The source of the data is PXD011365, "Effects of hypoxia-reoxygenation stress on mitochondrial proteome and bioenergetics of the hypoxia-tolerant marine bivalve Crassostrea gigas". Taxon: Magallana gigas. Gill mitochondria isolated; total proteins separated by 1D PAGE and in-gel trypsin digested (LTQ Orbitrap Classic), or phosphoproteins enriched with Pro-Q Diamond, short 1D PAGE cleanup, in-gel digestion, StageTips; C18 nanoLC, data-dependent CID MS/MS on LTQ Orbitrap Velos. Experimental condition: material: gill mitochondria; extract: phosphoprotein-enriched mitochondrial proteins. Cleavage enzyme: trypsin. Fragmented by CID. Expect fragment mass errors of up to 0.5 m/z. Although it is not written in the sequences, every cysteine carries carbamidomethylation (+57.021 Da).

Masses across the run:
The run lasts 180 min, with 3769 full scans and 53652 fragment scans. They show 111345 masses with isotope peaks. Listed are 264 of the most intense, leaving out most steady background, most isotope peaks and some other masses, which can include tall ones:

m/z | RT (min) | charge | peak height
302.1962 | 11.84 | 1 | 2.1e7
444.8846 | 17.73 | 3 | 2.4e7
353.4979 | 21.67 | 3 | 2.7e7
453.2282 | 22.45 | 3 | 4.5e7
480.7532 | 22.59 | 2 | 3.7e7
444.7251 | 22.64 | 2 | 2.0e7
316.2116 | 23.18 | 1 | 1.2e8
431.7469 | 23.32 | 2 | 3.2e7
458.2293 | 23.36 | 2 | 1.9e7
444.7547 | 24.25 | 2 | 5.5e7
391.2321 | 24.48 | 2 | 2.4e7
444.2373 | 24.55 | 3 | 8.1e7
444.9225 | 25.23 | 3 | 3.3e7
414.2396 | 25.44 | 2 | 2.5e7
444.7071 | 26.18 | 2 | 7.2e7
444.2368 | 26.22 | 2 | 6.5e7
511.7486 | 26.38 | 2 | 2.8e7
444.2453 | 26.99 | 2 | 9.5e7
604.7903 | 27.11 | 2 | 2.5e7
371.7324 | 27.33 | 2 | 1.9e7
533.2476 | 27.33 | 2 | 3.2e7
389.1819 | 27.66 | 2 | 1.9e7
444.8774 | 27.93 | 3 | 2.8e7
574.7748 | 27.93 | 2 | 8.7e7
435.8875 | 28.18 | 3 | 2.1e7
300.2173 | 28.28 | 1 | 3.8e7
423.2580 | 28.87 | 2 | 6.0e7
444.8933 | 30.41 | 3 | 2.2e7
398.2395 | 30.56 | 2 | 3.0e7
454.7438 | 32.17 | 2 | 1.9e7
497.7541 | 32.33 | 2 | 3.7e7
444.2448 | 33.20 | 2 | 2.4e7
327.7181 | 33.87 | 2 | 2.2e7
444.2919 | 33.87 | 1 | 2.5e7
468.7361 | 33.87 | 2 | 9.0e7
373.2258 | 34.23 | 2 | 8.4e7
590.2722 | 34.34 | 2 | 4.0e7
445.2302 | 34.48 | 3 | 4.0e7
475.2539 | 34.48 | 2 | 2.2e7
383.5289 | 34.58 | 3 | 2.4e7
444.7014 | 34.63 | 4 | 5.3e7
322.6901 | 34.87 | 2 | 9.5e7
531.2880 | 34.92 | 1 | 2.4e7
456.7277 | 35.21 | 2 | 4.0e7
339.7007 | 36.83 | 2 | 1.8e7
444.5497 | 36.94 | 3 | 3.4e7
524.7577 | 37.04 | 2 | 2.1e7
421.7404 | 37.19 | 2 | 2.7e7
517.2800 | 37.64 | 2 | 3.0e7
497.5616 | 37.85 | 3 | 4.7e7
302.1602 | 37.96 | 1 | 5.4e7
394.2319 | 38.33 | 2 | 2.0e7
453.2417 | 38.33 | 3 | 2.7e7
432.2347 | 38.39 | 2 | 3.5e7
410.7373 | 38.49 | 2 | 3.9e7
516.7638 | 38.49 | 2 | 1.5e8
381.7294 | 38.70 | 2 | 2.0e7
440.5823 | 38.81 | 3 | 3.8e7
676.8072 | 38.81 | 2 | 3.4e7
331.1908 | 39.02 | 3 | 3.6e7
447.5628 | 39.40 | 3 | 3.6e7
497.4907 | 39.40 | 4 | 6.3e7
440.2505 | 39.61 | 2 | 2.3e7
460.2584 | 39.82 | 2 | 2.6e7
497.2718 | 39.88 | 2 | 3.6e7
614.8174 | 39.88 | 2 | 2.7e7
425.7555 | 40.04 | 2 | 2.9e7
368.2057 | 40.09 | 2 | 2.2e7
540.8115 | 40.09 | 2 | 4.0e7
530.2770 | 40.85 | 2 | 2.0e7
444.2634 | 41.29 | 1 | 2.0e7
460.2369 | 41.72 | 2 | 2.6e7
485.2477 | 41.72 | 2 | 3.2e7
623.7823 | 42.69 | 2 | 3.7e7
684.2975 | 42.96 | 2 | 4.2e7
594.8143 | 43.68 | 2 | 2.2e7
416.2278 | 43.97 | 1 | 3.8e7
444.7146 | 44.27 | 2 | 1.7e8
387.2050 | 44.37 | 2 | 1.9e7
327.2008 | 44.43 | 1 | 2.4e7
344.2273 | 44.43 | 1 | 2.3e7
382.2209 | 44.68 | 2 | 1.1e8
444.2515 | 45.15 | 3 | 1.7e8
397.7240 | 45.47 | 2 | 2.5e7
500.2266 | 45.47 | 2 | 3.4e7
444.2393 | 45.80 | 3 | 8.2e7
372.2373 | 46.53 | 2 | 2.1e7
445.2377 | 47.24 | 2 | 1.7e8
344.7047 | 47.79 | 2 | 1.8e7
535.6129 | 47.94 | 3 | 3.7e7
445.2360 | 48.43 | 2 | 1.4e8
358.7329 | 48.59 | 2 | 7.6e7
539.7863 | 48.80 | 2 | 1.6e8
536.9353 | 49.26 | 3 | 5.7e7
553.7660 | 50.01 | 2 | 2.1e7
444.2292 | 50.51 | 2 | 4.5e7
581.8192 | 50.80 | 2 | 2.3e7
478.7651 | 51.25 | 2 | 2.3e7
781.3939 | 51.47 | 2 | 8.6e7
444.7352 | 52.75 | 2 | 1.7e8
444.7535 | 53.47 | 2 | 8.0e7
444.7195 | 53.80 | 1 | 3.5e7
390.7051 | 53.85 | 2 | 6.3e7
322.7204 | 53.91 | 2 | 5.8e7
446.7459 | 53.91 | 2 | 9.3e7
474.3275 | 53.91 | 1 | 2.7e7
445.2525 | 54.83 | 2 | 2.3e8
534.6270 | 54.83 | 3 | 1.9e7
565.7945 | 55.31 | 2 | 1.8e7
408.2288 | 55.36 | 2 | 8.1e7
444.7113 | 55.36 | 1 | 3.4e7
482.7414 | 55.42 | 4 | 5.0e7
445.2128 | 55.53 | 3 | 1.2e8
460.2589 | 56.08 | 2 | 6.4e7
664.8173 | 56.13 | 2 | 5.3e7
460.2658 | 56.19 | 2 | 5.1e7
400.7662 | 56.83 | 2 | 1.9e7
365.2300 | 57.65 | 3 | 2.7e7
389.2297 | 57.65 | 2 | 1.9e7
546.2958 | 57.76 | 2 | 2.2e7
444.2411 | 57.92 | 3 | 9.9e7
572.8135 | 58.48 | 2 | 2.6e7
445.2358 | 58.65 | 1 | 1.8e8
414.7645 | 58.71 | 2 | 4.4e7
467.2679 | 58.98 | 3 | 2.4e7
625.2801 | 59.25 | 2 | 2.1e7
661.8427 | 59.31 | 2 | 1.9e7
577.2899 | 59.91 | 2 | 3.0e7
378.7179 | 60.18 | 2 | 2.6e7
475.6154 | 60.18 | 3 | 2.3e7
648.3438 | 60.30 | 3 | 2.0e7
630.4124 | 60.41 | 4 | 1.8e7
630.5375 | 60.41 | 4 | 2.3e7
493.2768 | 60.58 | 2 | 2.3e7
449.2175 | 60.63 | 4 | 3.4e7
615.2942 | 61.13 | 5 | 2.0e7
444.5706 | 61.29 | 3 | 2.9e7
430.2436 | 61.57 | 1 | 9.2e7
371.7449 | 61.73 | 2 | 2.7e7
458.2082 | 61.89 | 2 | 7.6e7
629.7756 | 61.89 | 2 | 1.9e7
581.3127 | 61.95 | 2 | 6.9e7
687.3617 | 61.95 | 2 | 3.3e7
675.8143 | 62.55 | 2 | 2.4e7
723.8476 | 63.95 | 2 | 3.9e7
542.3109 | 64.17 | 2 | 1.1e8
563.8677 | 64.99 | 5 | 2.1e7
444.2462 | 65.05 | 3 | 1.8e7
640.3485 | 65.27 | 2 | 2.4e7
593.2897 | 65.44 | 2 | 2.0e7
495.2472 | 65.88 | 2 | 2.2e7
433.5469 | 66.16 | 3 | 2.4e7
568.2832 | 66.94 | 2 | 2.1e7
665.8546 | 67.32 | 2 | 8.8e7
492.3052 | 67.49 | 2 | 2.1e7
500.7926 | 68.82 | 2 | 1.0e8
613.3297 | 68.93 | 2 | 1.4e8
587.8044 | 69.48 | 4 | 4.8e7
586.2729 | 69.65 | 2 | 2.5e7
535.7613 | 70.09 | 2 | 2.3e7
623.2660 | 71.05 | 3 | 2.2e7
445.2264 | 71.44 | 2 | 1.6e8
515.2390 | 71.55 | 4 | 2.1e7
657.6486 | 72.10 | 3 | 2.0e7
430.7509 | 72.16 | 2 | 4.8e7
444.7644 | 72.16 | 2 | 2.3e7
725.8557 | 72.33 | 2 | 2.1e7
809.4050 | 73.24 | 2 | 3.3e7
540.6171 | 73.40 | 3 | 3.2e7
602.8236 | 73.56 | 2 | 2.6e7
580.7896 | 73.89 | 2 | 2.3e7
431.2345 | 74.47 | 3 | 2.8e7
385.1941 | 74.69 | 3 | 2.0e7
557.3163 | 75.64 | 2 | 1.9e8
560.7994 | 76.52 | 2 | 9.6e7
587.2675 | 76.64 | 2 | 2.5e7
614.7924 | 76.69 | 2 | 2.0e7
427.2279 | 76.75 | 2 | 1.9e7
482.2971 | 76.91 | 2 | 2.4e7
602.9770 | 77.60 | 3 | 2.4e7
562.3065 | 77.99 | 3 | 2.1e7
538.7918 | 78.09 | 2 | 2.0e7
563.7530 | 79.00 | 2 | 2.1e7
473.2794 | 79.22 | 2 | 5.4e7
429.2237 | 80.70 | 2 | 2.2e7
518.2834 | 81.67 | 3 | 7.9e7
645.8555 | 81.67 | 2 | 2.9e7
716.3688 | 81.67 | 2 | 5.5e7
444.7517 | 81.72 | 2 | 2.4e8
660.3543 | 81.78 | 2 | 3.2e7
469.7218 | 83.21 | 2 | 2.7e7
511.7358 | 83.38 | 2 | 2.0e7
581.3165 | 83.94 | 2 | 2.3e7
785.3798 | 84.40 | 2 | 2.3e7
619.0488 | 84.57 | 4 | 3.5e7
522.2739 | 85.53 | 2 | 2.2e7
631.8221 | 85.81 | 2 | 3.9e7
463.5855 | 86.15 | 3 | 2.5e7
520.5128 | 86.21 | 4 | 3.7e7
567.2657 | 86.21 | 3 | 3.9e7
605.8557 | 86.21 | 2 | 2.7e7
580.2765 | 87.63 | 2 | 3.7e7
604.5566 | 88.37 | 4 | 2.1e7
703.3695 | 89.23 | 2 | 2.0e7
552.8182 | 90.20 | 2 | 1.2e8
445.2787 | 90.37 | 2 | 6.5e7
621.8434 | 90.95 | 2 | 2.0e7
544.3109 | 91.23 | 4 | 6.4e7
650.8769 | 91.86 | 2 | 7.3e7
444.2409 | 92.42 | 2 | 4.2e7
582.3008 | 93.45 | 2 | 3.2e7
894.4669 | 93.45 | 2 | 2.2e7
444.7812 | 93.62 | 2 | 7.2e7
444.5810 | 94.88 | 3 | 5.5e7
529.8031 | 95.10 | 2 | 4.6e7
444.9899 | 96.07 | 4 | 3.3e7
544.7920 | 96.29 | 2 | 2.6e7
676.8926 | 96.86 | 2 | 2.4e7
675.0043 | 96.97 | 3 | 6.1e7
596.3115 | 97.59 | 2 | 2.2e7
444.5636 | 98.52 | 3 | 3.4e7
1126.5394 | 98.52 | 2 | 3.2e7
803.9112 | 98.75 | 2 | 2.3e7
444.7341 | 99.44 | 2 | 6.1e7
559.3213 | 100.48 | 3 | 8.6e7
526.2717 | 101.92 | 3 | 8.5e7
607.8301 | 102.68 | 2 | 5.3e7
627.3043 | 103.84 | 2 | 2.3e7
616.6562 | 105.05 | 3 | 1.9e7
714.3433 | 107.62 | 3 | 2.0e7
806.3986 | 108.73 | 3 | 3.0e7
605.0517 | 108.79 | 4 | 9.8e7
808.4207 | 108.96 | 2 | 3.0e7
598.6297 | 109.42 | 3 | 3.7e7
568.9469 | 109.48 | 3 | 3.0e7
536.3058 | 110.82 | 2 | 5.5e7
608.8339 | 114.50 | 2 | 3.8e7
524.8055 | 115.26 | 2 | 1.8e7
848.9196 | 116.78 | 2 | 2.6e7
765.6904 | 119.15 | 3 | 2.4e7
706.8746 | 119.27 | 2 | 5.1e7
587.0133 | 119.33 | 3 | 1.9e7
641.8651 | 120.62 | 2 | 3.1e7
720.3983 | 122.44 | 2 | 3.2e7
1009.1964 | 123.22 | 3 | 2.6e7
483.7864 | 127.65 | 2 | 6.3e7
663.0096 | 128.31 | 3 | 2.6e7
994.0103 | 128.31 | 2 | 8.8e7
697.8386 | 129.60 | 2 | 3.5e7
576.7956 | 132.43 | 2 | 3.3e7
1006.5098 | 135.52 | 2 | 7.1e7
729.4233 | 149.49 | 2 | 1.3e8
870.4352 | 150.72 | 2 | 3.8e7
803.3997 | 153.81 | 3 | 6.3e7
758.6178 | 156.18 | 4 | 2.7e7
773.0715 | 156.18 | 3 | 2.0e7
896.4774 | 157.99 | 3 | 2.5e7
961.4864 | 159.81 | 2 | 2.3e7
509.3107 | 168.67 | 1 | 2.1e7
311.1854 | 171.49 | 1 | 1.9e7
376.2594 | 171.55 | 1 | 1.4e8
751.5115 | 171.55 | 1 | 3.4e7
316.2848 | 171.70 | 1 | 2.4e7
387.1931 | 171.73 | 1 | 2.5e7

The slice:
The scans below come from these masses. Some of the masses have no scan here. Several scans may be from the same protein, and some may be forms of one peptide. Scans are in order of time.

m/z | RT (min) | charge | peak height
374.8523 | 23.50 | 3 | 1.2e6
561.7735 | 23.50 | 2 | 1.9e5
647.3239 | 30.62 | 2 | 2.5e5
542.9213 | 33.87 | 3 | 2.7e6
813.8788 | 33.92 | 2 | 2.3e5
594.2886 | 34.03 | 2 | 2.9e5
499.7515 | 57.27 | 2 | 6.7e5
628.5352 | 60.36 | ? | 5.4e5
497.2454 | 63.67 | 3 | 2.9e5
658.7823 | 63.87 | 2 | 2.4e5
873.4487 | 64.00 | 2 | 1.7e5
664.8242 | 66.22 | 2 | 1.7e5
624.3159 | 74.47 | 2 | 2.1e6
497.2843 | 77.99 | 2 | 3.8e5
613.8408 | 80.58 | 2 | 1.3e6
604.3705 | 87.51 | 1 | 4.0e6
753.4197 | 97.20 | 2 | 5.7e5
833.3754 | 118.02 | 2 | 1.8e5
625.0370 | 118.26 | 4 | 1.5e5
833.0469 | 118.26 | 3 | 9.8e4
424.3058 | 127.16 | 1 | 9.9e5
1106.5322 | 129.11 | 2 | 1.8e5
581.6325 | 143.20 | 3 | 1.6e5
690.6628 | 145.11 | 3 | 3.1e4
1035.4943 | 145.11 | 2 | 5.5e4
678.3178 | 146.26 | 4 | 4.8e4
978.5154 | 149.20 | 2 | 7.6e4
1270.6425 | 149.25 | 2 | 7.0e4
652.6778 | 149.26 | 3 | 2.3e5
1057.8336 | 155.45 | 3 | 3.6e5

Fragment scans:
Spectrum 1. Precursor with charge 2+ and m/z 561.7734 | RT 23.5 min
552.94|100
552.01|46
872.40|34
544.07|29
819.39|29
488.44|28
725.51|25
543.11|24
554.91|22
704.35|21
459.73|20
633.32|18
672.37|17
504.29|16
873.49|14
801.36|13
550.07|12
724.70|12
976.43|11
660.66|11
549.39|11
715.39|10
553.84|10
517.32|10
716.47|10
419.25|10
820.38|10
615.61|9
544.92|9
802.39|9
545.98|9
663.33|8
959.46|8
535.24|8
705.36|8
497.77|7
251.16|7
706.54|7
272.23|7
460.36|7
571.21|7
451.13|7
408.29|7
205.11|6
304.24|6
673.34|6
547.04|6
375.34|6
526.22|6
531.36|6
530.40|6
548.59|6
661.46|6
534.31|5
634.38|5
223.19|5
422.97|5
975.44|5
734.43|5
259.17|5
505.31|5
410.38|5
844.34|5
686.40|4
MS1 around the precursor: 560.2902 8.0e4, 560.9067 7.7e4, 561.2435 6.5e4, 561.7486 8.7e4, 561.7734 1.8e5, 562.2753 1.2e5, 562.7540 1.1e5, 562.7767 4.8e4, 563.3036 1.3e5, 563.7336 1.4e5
Ion assignments: p-H2O++ = 552.94 | y7+ = 819.39 | y9++ = 488.44 | y6+ = 704.35 | y8++ = 459.73 | y5+ = 633.32 | y4+ = 504.29 | y7-H2O+ = 801.36 | b9+ = 976.43 | b7-H2O+ = 715.39 | b4+ = 419.25 | y7+ M+1 = 820.38 | b9-NH3+ = 959.46 | b2+ = 205.11 | b3+ = 304.24 | y5+ M+1 = 634.38 | y9+ = 975.44 | y4+ M+1 = 505.31 | y7++ = 410.38 | b8-NH3+ = 844.34 | y6-H2O+ = 686.40
Proposed sequence: FGVDAENKDK
Probability correct: 99%

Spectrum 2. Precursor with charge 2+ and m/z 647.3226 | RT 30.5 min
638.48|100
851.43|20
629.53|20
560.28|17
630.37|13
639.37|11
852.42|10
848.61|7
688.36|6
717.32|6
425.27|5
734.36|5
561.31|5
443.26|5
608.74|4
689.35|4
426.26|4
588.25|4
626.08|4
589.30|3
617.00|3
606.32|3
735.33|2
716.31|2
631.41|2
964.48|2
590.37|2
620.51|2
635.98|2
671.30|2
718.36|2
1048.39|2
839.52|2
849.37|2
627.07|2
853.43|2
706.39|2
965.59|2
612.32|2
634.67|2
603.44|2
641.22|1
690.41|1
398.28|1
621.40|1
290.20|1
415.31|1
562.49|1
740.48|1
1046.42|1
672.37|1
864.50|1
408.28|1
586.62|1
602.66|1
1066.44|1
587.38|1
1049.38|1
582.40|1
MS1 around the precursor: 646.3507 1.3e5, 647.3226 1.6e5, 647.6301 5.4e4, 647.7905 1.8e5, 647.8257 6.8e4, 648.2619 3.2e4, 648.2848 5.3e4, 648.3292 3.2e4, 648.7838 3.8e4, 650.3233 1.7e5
Ion assignments: p-H2O++ = 638.48 | y7+ = 851.43 | y5+ = 560.28 | y7+ M+1 = 852.42 | y6+ = 688.36 | b7-NH3+ = 717.32 | b5-H2O+ = 425.27 | b7+ = 734.36 | y5+ M+1 = 561.31 | b5+ = 443.26 | b6-H2O+ = 588.25 | b6+ = 606.32 | b7+ M+1 = 735.33 | b7-H2O+ = 716.31 | y8+ = 964.48 | y6-NH3+ = 671.30 | b7-NH3+ M+1 = 718.36 | y8+ M+1 = 965.59 | y6-NH3+ M+1 = 672.37
Proposed sequence: GGNTLYQPSQTK
Probability correct: 99%

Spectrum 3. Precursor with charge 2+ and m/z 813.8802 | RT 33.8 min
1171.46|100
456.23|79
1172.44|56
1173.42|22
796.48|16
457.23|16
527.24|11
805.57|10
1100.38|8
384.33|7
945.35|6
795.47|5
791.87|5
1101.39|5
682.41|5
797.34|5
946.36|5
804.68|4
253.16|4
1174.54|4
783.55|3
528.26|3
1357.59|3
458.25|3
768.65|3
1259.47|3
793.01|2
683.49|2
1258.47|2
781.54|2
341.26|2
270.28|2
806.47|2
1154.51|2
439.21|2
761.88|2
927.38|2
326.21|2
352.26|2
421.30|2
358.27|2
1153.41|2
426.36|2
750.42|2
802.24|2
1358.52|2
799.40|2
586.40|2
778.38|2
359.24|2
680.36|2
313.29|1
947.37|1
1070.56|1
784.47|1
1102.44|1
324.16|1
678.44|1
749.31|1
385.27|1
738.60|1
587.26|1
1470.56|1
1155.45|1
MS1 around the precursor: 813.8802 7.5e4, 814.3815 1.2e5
Ion assignments: y10+ = 1171.46 | b4+ = 456.23 | y10+ M+1 = 1172.44 | b4+ M+1 = 457.23 | y5+ = 527.24 | p-NH3++ = 805.57 | b9+ = 1100.38 | y8+ = 945.35 | b9+ M+1 = 1101.39 | b6+ = 682.41 | b2-NH3+ = 253.16 | y5+ M+1 = 528.26 | y12+ = 1357.59 | b6+ M+1 = 683.49 | b11+ = 1258.47 | b3+ = 341.26 | b2+ = 270.28 | y12+ M+1 = 1358.52
Proposed sequence: LRADPEECETGPPR
Probability correct: 99%

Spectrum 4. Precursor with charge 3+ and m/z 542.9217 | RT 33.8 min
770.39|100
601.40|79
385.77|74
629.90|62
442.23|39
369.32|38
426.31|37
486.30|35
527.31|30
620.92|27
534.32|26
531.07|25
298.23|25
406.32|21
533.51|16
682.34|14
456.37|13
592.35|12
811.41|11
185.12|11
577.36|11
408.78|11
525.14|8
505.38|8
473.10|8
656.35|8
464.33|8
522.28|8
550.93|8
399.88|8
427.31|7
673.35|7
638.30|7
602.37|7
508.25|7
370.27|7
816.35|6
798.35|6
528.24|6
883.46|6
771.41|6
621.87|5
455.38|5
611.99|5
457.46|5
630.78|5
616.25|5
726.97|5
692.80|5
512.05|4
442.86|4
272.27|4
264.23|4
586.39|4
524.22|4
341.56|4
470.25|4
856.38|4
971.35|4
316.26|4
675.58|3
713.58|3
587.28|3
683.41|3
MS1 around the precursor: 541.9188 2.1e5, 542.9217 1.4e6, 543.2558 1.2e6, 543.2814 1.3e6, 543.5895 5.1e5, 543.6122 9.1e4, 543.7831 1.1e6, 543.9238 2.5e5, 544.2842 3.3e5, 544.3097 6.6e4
The same neutral mass as scan 3, at another charge and at about the same time. Shared peaks include that scan's b4+, b6+ and y5+.
Ion assignments: b10++ = 601.40 | b11++ = 629.90 | y3+ = 369.32 | y4+ = 426.31 | b8++ = 486.30 | y5+ = 527.31 | b11-H2O++ = 620.92 | b7++ = 406.32 | b6+ = 682.34 | b4+ = 456.37 | b10-H2O++ = 592.35 | b7+ = 811.41 | y3++ = 185.12 | y10-H2O++ = 577.36 | y7++ = 408.78 | y13+++ = 505.38 | y6+ = 656.35 | b9++ = 550.93 | y4+ M+1 = 427.31 | y3+ M+1 = 370.27 | y7+ = 816.35 | y7-H2O+ = 798.35 | y5+ M+1 = 528.24 | b4+ M+1 = 457.46 | b13++ = 726.97 | y2+ = 272.27 | y5++ = 264.23 | y10++ = 586.39 | b6+ M+1 = 683.41
Proposed sequence: LRADPEECETGPPR
Probability correct: 99%

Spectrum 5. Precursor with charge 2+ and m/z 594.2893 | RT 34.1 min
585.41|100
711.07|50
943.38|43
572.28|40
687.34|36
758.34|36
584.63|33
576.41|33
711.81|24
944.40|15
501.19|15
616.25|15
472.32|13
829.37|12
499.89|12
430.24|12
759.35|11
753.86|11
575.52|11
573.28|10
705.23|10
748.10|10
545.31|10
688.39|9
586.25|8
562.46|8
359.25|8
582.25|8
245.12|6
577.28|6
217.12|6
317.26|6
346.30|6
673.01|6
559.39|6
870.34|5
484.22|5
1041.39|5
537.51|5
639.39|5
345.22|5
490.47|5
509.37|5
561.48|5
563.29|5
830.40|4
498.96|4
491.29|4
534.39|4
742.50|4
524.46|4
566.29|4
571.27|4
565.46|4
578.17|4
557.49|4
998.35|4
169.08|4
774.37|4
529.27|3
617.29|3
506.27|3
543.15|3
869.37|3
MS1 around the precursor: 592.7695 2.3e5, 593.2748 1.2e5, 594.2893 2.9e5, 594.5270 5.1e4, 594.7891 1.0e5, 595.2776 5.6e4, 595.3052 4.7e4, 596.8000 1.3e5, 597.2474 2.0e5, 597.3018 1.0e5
Ion assignments: p-H2O++ = 585.41 | y9+ = 943.38 | y5+ = 572.28 | y6+ = 687.34 | y7+ = 758.34 | y9+ M+1 = 944.40 | b5+ = 501.19 | b6+ = 616.25 | y9++ = 472.32 | y8+ = 829.37 | b4+ = 430.24 | y7+ M+1 = 759.35 | y5+ M+1 = 573.28 | y6+ M+1 = 688.39 | b3+ = 359.25 | b2+ = 245.12 | a2+ = 217.12 | y3+ = 346.30 | b5-NH3+ = 484.22 | b10+ = 1041.39 | y8+ M+1 = 830.40 | b6+ M+1 = 617.29
Proposed sequence: LMNAADPEAQK
Probability correct: 99%

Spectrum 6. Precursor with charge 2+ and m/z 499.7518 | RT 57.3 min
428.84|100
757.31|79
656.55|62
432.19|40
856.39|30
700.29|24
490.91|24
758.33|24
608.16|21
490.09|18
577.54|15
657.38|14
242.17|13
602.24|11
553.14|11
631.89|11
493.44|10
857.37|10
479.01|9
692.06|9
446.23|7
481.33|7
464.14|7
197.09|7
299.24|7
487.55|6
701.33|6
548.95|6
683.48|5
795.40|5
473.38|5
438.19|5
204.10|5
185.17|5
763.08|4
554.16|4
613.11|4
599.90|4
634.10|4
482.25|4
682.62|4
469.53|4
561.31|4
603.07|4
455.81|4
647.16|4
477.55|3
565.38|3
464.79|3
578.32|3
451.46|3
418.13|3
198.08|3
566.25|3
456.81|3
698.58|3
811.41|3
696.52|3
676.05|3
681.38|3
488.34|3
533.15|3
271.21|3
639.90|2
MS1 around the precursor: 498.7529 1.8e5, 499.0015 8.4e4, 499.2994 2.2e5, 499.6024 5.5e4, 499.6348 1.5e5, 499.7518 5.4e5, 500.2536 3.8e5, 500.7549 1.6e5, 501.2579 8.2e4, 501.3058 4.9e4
Ion assignments: y8++ = 428.84 | y7+ = 757.31 | y8+ = 856.39 | y6+ = 700.29 | p-H2O++ = 490.91 | y7+ M+1 = 758.33 | b3+ = 242.17 | y5+ = 553.14 | y8+ M+1 = 857.37 | b5+ = 446.23 | b4+ = 299.24 | y6+ M+1 = 701.33 | b8+ = 795.40 | y4+ = 438.19 | y2+ = 204.10 | y5+ M+1 = 554.16 | b6+ = 561.31 | a4+ = 271.21
Proposed sequence: AAVGFDYAGK
Probability correct: 99%

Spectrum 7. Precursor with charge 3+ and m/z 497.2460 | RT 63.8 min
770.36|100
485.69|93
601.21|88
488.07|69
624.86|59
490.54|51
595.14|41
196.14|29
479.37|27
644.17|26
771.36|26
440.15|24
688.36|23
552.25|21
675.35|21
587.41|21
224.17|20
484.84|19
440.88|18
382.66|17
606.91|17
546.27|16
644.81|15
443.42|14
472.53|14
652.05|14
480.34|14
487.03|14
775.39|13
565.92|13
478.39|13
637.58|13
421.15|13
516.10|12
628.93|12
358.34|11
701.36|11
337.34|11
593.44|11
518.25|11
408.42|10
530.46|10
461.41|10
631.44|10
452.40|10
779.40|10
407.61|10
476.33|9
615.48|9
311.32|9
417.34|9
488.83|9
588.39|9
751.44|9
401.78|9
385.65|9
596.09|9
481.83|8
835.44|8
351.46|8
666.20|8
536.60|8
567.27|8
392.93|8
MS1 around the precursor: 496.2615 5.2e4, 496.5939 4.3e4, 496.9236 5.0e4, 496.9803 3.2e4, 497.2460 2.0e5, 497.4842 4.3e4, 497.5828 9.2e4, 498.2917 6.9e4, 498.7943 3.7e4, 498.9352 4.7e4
Ion assignments: none
Proposed sequence: no peptide assigned

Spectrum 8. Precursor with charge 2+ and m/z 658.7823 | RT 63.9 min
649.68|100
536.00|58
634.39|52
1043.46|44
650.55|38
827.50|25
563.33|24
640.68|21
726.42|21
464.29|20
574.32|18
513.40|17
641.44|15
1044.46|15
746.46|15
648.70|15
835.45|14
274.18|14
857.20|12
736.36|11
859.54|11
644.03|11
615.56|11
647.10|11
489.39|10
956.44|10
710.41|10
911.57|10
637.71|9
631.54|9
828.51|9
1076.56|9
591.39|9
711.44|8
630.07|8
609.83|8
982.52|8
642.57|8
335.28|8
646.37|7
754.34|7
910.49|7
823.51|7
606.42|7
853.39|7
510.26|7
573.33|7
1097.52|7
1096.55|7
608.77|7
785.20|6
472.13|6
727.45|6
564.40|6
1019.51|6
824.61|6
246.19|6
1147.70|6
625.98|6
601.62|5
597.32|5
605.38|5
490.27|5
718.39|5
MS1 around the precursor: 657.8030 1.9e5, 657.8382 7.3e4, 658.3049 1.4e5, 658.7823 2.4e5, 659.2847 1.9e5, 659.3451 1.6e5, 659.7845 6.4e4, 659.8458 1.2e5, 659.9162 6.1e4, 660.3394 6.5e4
Ion assignments: p-H2O++ = 649.68 | y8+ = 1043.46 | y6+ = 827.50 | y4+ = 563.33 | y5+ = 726.42 | y3+ = 464.29 | y8-H2O++ = 513.40 | y8+ M+1 = 1044.46 | b7-H2O+ = 835.45 | b2+ = 274.18 | b6-H2O+ = 736.36 | y9++ = 615.56 | y7+ = 956.44 | y6+ M+1 = 828.51 | b5+ = 591.39 | b8+ = 982.52 | y2+ = 335.28 | b6+ = 754.34 | b7+ = 853.39 | b5-H2O+ = 573.33 | b4-H2O+ = 472.13 | y5+ M+1 = 727.45 | y4+ M+1 = 564.40 | a2+ = 246.19 | b4+ = 490.27
Proposed sequence: SWSETYVECR
Probability correct: 99%

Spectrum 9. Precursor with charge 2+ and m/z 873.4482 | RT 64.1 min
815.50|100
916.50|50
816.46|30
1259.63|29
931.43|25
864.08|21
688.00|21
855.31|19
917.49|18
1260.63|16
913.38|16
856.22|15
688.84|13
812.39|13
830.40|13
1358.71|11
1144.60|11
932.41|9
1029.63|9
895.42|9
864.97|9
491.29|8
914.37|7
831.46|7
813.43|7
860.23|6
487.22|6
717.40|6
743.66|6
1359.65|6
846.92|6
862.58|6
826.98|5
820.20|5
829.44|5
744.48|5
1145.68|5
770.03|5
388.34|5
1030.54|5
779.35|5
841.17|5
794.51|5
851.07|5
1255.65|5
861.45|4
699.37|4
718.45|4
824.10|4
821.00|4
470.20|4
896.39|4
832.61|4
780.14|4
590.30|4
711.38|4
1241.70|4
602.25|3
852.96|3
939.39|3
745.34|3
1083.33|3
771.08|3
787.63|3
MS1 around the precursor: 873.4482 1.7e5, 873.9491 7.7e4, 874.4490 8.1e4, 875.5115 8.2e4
Ion assignments: y8+ = 815.50 | y9+ = 916.50 | y8+ M+1 = 816.46 | y12+ = 1259.63 | b9+ = 931.43 | y9+ M+1 = 917.49 | y12+ M+1 = 1260.63 | b9-H2O+ = 913.38 | b8-H2O+ = 812.39 | b8+ = 830.40 | y13+ = 1358.71 | y11+ = 1144.60 | b9+ M+1 = 932.41 | y10+ = 1029.63 | y5+ = 491.29 | b8+ M+1 = 831.46 | b5+ = 487.22 | b7+ = 717.40 | y13+ M+1 = 1359.65 | y11+ M+1 = 1145.68 | y10+ M+1 = 1030.54 | y15++ = 779.35 | b12+ = 1255.65 | b7-H2O+ = 699.37 | b5-NH3+ = 470.20 | y6+ = 590.30 | y12-H2O+ = 1241.70 | b6+ = 602.25
Proposed sequence: TSAQVDDLTPQVTTAAK
Probability correct: 99%

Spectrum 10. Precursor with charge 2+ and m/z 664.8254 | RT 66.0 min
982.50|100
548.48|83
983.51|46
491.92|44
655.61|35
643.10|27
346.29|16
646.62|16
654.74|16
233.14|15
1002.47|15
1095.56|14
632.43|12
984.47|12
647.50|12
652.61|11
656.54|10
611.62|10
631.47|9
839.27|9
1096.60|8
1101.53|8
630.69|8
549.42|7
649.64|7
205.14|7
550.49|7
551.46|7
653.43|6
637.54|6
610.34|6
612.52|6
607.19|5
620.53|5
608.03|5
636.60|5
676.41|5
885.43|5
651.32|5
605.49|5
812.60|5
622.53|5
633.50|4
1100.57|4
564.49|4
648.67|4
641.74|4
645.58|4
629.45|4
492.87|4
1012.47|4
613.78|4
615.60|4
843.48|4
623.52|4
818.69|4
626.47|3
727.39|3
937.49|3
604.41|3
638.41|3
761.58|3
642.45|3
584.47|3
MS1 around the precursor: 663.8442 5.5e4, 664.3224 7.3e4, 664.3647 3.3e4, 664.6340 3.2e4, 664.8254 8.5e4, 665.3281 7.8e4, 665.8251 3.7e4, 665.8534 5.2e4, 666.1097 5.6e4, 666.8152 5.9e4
Ion assignments: y8+ = 982.50 | y9++ = 548.48 | y8+ M+1 = 983.51 | y8++ = 491.92 | p-H2O++ = 655.61 | b3+ = 346.29 | b2+ = 233.14 | y9+ = 1095.56 | y9+ M+1 = 1096.60 | a2+ = 205.14 | y7+ = 885.43
Proposed sequence: TMLPSQCSYLK isolated at M+1
Probability correct: 98%

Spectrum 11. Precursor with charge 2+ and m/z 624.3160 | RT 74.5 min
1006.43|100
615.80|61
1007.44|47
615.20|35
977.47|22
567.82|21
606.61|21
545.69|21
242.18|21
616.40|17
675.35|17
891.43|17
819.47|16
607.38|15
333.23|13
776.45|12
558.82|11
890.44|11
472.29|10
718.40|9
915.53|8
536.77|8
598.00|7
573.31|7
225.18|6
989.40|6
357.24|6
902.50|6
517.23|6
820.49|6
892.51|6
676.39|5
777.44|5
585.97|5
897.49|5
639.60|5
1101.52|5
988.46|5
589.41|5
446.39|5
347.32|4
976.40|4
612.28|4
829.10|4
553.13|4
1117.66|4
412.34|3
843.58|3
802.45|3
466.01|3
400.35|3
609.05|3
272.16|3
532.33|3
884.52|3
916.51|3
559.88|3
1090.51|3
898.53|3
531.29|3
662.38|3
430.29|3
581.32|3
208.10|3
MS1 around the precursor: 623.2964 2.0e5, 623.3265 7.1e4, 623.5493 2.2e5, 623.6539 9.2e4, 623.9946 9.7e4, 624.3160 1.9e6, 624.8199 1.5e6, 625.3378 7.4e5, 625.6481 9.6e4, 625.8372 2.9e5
Ion assignments: y9+ = 1006.43 | p-H2O++ = 615.80 | y9+ M+1 = 1007.44 | y10++ = 567.82 | b2+ = 242.18 | y6+ = 675.35 | y8+ = 891.43 | y2+ = 333.23 | y7+ = 776.45 | y10-H2O++ = 558.82 | b4+ = 472.29 | b9+ = 915.53 | b5+ = 573.31 | b2-NH3+ = 225.18 | y9-NH3+ = 989.40 | b3+ = 357.24 | y4+ = 517.23 | y8+ M+1 = 892.51 | y6+ M+1 = 676.39 | y7+ M+1 = 777.44 | b9-H2O+ = 897.49 | b10+ = 1101.52 | y9-H2O+ = 988.46 | b6-H2O+ = 612.28 | b8+ = 802.45 | b9+ M+1 = 916.51
Proposed sequence: LQDDTGTALWK
Probability correct: 99%

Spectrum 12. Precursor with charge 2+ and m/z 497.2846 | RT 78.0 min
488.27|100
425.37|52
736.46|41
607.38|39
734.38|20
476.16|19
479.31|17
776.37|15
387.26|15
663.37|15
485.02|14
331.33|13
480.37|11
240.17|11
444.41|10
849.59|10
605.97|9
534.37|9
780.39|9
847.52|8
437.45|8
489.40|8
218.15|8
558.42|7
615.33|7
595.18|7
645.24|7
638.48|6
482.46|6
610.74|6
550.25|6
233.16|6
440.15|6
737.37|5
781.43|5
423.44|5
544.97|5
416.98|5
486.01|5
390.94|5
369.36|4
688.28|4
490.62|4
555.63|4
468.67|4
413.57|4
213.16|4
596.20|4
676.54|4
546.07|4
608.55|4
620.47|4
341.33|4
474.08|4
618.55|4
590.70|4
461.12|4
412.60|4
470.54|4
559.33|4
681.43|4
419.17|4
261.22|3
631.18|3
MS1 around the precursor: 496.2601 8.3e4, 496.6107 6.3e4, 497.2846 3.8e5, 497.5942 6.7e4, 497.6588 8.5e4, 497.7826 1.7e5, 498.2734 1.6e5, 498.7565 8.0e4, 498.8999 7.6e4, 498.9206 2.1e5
Ion assignments: p-H2O++ = 488.27 | y7++ = 425.37 | y6+ = 736.46 | y5+ = 607.38 | b7+ = 776.37 | b4+ = 387.26 | b6+ = 663.37 | y3+ = 331.33 | b3-H2O+ = 240.17 | y4+ = 444.41 | y7+ = 849.59 | b8+ = 847.52 | y2+ = 218.15 | b5+ = 550.25 | y6+ M+1 = 737.37 | y5+ M+1 = 608.55
Proposed sequence: GSLEYLIAK
Probability correct: 99%

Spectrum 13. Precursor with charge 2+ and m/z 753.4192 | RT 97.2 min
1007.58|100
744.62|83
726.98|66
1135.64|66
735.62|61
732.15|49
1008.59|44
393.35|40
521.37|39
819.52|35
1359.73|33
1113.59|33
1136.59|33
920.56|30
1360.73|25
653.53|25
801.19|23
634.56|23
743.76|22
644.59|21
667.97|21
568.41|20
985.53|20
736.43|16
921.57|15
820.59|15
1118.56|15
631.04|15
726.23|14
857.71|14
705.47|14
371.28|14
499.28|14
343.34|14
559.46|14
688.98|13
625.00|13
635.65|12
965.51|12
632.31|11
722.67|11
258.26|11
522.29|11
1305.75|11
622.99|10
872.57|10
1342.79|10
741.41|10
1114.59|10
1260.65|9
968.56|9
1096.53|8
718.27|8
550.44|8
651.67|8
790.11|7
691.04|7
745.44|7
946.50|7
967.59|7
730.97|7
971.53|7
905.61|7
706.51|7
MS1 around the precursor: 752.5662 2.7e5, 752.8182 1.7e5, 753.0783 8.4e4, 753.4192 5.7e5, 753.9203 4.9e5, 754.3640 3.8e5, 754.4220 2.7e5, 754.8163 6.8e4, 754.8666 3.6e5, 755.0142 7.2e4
Ion assignments: y9+ = 1007.58 | p-H2O++ = 744.62 | y10+ = 1135.64 | y9+ M+1 = 1008.59 | y3+ = 393.35 | y4+ = 521.37 | y7+ = 819.52 | b13+ = 1359.73 | b11+ = 1113.59 | y10+ M+1 = 1136.59 | y8+ = 920.56 | b13+ M+1 = 1360.73 | y12++ = 653.53 | y5+ = 634.56 | b6-H2O+ or y10++ = 568.41 | b10+ = 985.53 | y8+ M+1 = 921.57 | y7+ M+1 = 820.59 | y10-NH3+ = 1118.56 | y6+ = 705.47 | b4+ = 371.28 | b5+ = 499.28 | a4+ = 343.34 | y10-H2O++ = 559.46 | y11++ = 625.00 | y5+ M+1 = 635.65 | b3+ = 258.26 | y4+ M+1 = 522.29 | y12+ = 1305.75 | b9+ = 872.57 | b13-NH3+ = 1342.79 | b11+ M+1 = 1114.59 | b12+ = 1260.65 | b10-NH3+ = 968.56 | b11-NH3+ = 1096.53 | b10-H2O+ = 967.59 | y6+ M+1 = 706.51
Proposed sequence: SLGLQSTNALQFVK
Probability correct: 99%

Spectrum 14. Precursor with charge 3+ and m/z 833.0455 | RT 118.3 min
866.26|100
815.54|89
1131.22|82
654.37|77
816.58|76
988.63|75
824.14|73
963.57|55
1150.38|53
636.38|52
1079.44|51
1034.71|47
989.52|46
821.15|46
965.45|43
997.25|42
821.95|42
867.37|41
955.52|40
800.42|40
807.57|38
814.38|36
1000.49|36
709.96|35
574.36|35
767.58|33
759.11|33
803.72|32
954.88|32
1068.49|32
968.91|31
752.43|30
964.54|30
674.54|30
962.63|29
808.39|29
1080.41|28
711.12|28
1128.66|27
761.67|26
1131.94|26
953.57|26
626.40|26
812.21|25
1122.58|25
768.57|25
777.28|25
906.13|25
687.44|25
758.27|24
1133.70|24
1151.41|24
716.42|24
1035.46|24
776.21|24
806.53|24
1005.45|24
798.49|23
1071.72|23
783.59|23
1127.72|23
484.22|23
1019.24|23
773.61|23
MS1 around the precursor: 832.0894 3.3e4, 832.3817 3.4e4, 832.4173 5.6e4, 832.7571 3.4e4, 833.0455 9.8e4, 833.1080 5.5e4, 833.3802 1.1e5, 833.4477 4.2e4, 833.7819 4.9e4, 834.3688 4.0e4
Ion assignments: y7+ = 866.26 | y19++ = 1131.22 | y10+ = 1150.38 | y9+ = 1079.44 | y8+ = 965.45 | y7+ M+1 = 867.37 | b12++ = 709.96 | y6+ = 752.43 | b11++ = 674.54 | y9+ M+1 = 1080.41 | b19++ = 1133.70 | y10+ M+1 = 1151.41
Proposed sequence: HVFDDKEESFLANVNDFEEGR
Probability correct: 90%

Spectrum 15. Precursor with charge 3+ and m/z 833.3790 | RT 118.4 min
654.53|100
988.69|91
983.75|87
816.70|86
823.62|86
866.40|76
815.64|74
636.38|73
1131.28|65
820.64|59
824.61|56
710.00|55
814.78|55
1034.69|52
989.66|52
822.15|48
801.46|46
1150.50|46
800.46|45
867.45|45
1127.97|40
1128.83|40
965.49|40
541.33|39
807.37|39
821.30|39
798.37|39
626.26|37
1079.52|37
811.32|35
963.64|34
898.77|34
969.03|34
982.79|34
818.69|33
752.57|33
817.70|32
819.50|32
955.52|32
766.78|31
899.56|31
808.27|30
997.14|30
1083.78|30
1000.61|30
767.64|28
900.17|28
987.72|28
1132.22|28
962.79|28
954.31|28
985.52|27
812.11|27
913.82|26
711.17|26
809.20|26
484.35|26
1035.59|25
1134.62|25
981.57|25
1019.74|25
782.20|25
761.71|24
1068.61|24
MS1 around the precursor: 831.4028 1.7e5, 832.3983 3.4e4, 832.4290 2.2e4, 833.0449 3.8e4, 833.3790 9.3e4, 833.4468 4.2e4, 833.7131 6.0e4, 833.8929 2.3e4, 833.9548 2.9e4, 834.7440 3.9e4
Ion assignments: b14++ = 816.70 | y7+ = 866.40 | y19++ = 1131.28 | b12++ = 710.00 | y10+ = 1150.50 | y7+ M+1 = 867.45 | y8+ = 965.49 | y9+ = 1079.52 | y6+ = 752.57 | b13++ = 766.78
Proposed sequence: HVFDDKEESFLANVNDFEEGR isolated at M+1
Probability correct: 85%

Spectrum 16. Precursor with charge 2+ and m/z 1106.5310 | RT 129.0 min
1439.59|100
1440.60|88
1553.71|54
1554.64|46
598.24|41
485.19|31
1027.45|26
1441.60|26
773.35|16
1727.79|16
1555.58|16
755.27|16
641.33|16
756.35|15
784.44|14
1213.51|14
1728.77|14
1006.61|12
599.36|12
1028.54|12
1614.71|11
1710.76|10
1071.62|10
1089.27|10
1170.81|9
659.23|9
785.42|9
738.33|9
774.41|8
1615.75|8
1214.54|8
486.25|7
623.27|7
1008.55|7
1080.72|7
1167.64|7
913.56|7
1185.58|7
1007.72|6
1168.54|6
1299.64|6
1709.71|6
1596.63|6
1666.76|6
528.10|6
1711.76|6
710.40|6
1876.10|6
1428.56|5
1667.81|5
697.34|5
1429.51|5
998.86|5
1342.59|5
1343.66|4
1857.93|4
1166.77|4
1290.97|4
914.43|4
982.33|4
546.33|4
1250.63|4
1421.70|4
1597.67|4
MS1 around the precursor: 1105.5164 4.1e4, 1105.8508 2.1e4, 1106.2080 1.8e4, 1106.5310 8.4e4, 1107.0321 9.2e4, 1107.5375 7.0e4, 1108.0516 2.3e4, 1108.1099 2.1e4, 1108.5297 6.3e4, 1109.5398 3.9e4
Ion assignments: y11+ = 1439.59 | y11+ M+1 = 1440.60 | y12+ = 1553.71 | y12+ M+1 = 1554.64 | y4+ = 598.24 | y3+ = 485.19 | y8+ = 1027.45 | b7+ = 773.35 | b15+ = 1727.79 | b7-H2O+ = 755.27 | b6-H2O+ = 641.33 | y6+ = 784.44 | y9+ = 1213.51 | b15+ M+1 = 1728.77 | y16++ = 1006.61 | y4+ M+1 = 599.36 | y8+ M+1 = 1028.54 | b14+ = 1614.71 | b15-NH3+ = 1710.76 | b6+ = 659.23 | y6+ M+1 = 785.42 | b7+ M+1 = 774.41 | b14+ M+1 = 1615.75 | y9+ M+1 = 1214.54 | y3+ M+1 = 486.25 | b10-H2O+ = 1167.64 | y7+ = 913.56 | b10+ = 1185.58 | b11+ = 1299.64 | b15-H2O+ = 1709.71 | b14-H2O+ = 1596.63 | y13+ = 1666.76 | b5-H2O+ = 528.10 | b15-NH3+ M+1 = 1711.76 | b12+ = 1428.56 | y13+ M+1 = 1667.81 | y5+ = 697.34 | b12+ M+1 = 1429.51 | y10+ = 1342.59 | y10+ M+1 = 1343.66 | b16-NH3+ = 1857.93 | y7+ M+1 = 914.43 | b9-NH3+ = 982.33 | b5+ = 546.33 | y11-H2O+ = 1421.70
Proposed sequence: TVEDTINPEWNESVIFYR
Probability correct: 99%

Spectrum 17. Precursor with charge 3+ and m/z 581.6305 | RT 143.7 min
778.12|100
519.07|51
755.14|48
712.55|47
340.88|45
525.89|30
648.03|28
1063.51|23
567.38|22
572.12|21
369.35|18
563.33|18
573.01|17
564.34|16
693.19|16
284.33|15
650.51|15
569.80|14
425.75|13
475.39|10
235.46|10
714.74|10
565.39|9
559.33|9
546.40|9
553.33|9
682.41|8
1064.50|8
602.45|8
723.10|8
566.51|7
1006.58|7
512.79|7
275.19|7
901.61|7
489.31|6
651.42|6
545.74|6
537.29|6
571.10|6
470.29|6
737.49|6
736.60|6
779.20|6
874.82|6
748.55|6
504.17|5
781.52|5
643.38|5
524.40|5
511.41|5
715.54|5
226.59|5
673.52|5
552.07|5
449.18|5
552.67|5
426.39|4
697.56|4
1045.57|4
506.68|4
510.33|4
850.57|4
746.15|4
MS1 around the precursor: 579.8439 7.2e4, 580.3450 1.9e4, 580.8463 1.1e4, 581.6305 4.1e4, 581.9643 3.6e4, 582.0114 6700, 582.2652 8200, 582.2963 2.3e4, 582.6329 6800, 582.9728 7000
Ion assignments: y14++ = 778.12 | y14+++ = 519.07 | y13++ = 712.55 | y6++ = 340.88 | y10++ = 525.89 | y12++ = 648.03 | b10+ = 1063.51 | y5+ = 567.38 | y7++ = 369.35 | b6+ = 693.19 | y5++ or y8+++ = 284.33 | y8++ = 425.75 | y9++ or y13+++ = 475.39 | b10+ M+1 = 1064.50 | b9+ = 1006.58 | y4+ = 470.29 | y7+ = 737.49 | b4+ = 449.18 | y8+ = 850.57
Proposed sequence: GMMEMLTVLGIPHTGR
Probability correct: 99%

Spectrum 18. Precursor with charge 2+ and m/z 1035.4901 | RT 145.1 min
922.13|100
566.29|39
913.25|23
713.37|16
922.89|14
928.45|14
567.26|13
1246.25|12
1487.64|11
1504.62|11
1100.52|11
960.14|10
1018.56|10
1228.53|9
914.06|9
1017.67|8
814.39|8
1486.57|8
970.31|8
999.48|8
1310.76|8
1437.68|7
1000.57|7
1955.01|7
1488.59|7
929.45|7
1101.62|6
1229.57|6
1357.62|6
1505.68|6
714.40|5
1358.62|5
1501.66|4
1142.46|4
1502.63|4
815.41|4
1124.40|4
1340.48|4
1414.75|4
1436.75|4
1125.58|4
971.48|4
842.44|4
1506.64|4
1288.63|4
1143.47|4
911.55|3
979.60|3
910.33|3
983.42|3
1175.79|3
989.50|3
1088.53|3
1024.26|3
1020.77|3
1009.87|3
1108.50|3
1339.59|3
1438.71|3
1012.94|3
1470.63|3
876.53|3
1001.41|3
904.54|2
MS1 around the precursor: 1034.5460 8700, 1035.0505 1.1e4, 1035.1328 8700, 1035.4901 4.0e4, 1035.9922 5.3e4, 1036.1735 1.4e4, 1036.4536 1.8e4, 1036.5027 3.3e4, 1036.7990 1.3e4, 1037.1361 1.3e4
Ion assignments: y15++ = 922.13 | y4+ = 566.29 | y5+ = 713.37 | y7+ = 928.45 | y4+ M+1 = 567.26 | b13-NH3+ = 1487.64 | b13+ = 1504.62 | y9+ = 1100.52 | y10+ = 1228.53 | y6+ = 814.39 | b13-H2O+ = 1486.57 | b8+ = 970.31 | y8+ = 999.48 | b13-NH3+ M+1 = 1488.59 | y7+ M+1 = 929.45 | y9+ M+1 = 1101.62 | y10+ M+1 = 1229.57 | b12+ = 1357.62 | b13+ M+1 = 1505.68 | y5+ M+1 = 714.40 | b12+ M+1 = 1358.62 | y12+ = 1501.66 | b10+ = 1142.46 | y12+ M+1 = 1502.63 | y6+ M+1 = 815.41 | b10-H2O+ = 1124.40 | b12-NH3+ = 1340.48 | y11+ = 1414.75 | b8+ M+1 = 971.48 | b7+ = 842.44 | b10+ M+1 = 1143.47 | b12-H2O+ = 1339.59
Proposed sequence: LNPEDSWQTANTFPFFR
Probability correct: 99%

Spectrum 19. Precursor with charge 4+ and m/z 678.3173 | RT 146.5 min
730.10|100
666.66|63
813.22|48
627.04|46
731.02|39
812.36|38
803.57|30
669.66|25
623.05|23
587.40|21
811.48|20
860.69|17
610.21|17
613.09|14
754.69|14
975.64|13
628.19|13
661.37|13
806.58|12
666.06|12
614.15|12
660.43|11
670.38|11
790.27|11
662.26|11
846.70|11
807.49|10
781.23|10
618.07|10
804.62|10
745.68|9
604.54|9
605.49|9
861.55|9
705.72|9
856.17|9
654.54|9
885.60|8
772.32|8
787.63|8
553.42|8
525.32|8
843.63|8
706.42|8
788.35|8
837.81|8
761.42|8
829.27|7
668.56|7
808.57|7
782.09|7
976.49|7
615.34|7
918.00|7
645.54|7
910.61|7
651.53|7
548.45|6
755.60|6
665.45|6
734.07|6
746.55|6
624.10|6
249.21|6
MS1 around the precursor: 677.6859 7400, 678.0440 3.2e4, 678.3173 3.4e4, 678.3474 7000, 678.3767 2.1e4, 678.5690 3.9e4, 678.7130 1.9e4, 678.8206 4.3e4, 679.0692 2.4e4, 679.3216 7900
Ion assignments: y12++ = 730.10 | b10++ or y4+ = 627.04 | y20+++ = 812.36 | y13++ = 803.57 | y10++ = 623.05 | y9++ = 587.40 | y14++ = 860.69 | y4-NH3+ = 610.21 | y16++ = 975.64 | b9++ = 553.42 | b6+ = 761.42 | y15++ = 918.00 | b12++ = 734.07 | a2+ = 249.21
Proposed sequence: YLKDLQDDNFVDAVNDAFWHER
Probability correct: 90%

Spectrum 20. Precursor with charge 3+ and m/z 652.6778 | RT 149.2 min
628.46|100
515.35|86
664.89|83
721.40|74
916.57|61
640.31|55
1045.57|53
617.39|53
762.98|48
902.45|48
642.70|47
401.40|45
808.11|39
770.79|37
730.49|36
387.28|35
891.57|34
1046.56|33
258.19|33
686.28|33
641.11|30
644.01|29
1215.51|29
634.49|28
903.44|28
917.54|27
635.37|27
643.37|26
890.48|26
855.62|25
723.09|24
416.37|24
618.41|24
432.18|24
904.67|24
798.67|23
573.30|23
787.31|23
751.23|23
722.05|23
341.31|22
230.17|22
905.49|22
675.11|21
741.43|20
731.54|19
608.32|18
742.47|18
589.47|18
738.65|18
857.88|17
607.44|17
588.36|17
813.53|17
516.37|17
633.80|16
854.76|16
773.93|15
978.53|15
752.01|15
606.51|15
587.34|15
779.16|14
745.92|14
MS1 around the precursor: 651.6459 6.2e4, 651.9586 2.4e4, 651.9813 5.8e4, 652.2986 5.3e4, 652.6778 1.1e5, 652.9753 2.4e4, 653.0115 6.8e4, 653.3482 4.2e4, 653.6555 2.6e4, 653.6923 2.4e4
Ion assignments: y5+ = 628.46 | y4+ = 515.35 | b12++ = 664.89 | b13++ = 721.40 | y13++ = 762.98 | b14++ = 770.79 | b16++ = 891.57 | y4++ = 258.19 | b11+ = 1215.51 | y7+ = 855.62 | y3+ = 416.37 | b4+ = 432.18 | y6+ = 741.43 | b11++ = 608.32 | y14++ = 813.53 | y4+ M+1 = 516.37
Proposed sequence: SGWTPTNDIENILVQIR
Probability correct: 99%

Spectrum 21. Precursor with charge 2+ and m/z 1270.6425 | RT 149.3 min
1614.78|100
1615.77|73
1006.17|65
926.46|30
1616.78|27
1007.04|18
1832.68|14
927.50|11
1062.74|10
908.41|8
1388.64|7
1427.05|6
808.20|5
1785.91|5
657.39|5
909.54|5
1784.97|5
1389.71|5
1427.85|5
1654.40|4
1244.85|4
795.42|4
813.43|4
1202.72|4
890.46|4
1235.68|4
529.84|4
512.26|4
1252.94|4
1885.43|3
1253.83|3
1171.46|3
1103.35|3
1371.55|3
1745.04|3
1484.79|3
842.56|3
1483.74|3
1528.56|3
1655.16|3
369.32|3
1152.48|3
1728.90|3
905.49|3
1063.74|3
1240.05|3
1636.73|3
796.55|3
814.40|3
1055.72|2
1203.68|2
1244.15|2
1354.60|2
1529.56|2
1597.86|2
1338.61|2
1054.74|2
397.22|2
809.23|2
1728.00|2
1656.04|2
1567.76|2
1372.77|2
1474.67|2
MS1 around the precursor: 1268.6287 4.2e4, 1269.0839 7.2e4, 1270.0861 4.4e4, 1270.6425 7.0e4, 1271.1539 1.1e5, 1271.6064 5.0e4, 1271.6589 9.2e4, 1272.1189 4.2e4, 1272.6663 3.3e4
Ion assignments: y14+ = 1614.78 | y14+ M+1 = 1615.77 | y18++ = 1006.17 | b9+ = 926.46 | b9+ M+1 = 927.50 | y19++ = 1062.74 | b9-H2O+ = 908.41 | y12+ = 1388.64 | y16+ M+1 = 1785.91 | b9-H2O+ M+1 = 909.54 | y16+ = 1784.97 | y12+ M+1 = 1389.71 | b8-H2O+ = 795.42 | b8+ = 813.43 | y10+ = 1202.72 | b5-H2O+ = 512.26 | y7+ = 842.56 | b11+ = 1152.48 | y15+ M+1 = 1728.90 | b8-H2O+ M+1 = 796.55 | b8+ M+1 = 814.40 | y10+ M+1 = 1203.68 | y14-NH3+ = 1597.86 | b13+ = 1338.61 | y15+ = 1728.00 | b15-H2O+ = 1567.76
Proposed sequence: SSIEIPEGIPEGESCIWVISLPK
Probability correct: 90%

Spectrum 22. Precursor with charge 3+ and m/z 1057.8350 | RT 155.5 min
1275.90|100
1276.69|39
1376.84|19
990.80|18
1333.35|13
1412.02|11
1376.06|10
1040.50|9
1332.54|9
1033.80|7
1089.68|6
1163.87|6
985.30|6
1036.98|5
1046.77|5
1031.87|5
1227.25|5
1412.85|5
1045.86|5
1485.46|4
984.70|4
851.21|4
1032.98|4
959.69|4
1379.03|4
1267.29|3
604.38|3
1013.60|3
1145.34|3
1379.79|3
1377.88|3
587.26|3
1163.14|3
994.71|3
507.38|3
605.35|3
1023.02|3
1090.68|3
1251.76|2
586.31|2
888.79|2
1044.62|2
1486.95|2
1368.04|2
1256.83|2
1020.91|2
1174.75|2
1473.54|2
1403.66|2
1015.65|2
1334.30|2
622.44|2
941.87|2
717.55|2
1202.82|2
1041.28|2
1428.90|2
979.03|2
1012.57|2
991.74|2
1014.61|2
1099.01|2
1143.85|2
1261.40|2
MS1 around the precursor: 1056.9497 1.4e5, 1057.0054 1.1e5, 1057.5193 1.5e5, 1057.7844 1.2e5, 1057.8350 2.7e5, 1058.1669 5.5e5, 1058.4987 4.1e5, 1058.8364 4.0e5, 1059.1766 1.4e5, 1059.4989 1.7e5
Ion assignments: y21++ = 1275.90 | y25+++ = 990.80 | y24++ = 1412.02 | y23++ = 1376.06 | y22++ = 1332.54 | y20++ = 1227.25 | y25++ = 1485.46 | y16++ = 959.69 | y8+ = 1013.60 | y19++ = 1163.14 | y8+ M+1 = 1014.61
Proposed sequence: TTFASNPQFIFDITESEDDPMFHLLQK
Probability correct: 90%

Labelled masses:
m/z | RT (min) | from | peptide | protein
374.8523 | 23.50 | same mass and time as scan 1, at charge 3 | FGVDAENKDK | Src substrate cortactin (K1Q3N8)
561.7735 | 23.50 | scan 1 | FGVDAENKDK | Src substrate cortactin (K1Q3N8)
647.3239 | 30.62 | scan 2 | GGNTLYQPSQTK | Uncharacterized protein (A0A8W8I9V4)
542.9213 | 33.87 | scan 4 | LRADPEECETGPPR | 3-mercaptopyruvate sulfurtransferase (K1PC69)
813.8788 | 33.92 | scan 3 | LRADPEECETGPPR | 3-mercaptopyruvate sulfurtransferase (K1PC69)
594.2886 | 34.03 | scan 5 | LMNAADPEAQK | ER membrane protein complex subunit 7 beta-sandwich domain-containing protein (A0A8W8LBE1)
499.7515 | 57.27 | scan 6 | AAVGFDYAGK | Src substrate cortactin (K1Q3N8)
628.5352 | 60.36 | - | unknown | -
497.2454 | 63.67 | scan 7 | unknown | -
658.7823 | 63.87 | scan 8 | SWSETYVECR | WSC domain-containing protein (A0A8W8MIC1)
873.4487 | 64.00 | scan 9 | TSAQVDDLTPQVTTAAK | Vinculin (K1P339)
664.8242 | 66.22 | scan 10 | TMLPSQCSYLK isolated at M+1 | Exonuclease domain-containing protein (A0A8W8JAT9)
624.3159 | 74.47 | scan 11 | LQDDTGTALWK | CUB domain-containing protein (A0A8W8LD51)
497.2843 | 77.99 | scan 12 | GSLEYLIAK | Uncharacterized protein (A0A8W8I9V4)
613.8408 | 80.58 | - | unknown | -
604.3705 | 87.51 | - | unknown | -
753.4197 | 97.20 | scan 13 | SLGLQSTNALQFVK | Ubiquinone biosynthesis monooxygenase COQ6, mitochondrial (A0A8W8HUR3)
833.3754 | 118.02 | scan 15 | HVFDDKEESFLANVNDFEEGR isolated at M+1 | Uncharacterized protein (A0A8W8I9V4)
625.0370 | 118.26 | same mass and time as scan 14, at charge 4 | HVFDDKEESFLANVNDFEEGR | Uncharacterized protein (A0A8W8I9V4)
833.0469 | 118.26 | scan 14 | HVFDDKEESFLANVNDFEEGR | Uncharacterized protein (A0A8W8I9V4)
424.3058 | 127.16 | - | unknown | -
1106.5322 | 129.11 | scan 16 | TVEDTINPEWNESVIFYR | Calpain-5 (K1R1C6)
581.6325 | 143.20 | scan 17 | GMMEMLTVLGIPHTGR | Exonuclease domain-containing protein (A0A8W8JAT9)
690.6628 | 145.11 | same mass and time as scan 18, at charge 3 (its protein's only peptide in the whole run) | LNPEDSWQTANTFPFFR | ATP-binding cassette sub-family A member 3 (K1QRI0) (rests on one peptide)
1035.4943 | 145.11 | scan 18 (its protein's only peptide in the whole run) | LNPEDSWQTANTFPFFR | ATP-binding cassette sub-family A member 3 (K1QRI0) (rests on one peptide)
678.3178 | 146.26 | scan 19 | YLKDLQDDNFVDAVNDAFWHER | Ubiquinone biosynthesis monooxygenase COQ6, mitochondrial (A0A8W8HUR3)
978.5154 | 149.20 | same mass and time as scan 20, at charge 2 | SGWTPTNDIENILVQIR | UBC core domain-containing protein (A0A8W8KCF0)
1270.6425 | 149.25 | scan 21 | SSIEIPEGIPEGESCIWVISLPK | CUB domain-containing protein (A0A8W8LD51)
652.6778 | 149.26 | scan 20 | SGWTPTNDIENILVQIR | UBC core domain-containing protein (A0A8W8KCF0)
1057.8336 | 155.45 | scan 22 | TTFASNPQFIFDITESEDDPMFHLLQK | Calpain-5 (K1R1C6)

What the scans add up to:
- Scans 1 and 6: 2 peptides of Src substrate cortactin (CGI_10012019, K1Q3N8, Magallana gigas). These scans cover residues 283-292 and 458-467 of its 679 residues.
- Scans 2, 12, 14 and 15: 3 peptides of Uncharacterized protein (A0A8W8I9V4, Magallana gigas). These scans cover residues 40-60, 209-217 and 429-440 of its 575 residues.
- Scans 10 and 17: 2 peptides of Exonuclease domain-containing protein (A0A8W8JAT9, Magallana gigas). These scans cover residues 145-155 and 182-197 of its 230 residues.
- Scans 11 and 21: 2 peptides of CUB domain-containing protein (A0A8W8LD51, Magallana gigas). These scans cover residues 261-271 and 331-353 of its 516 residues.
- Scans 13 and 19: 2 peptides of Ubiquinone biosynthesis monooxygenase COQ6, mitochondrial (A0A8W8HUR3, Magallana gigas). These scans cover residues 283-304 and 449-462 of its 471 residues.
- Scans 16 and 22: 2 peptides of Calpain-5 (CGI_10008828, K1R1C6, Magallana gigas). These scans cover residues 380-406 and 557-574 of its 643 residues.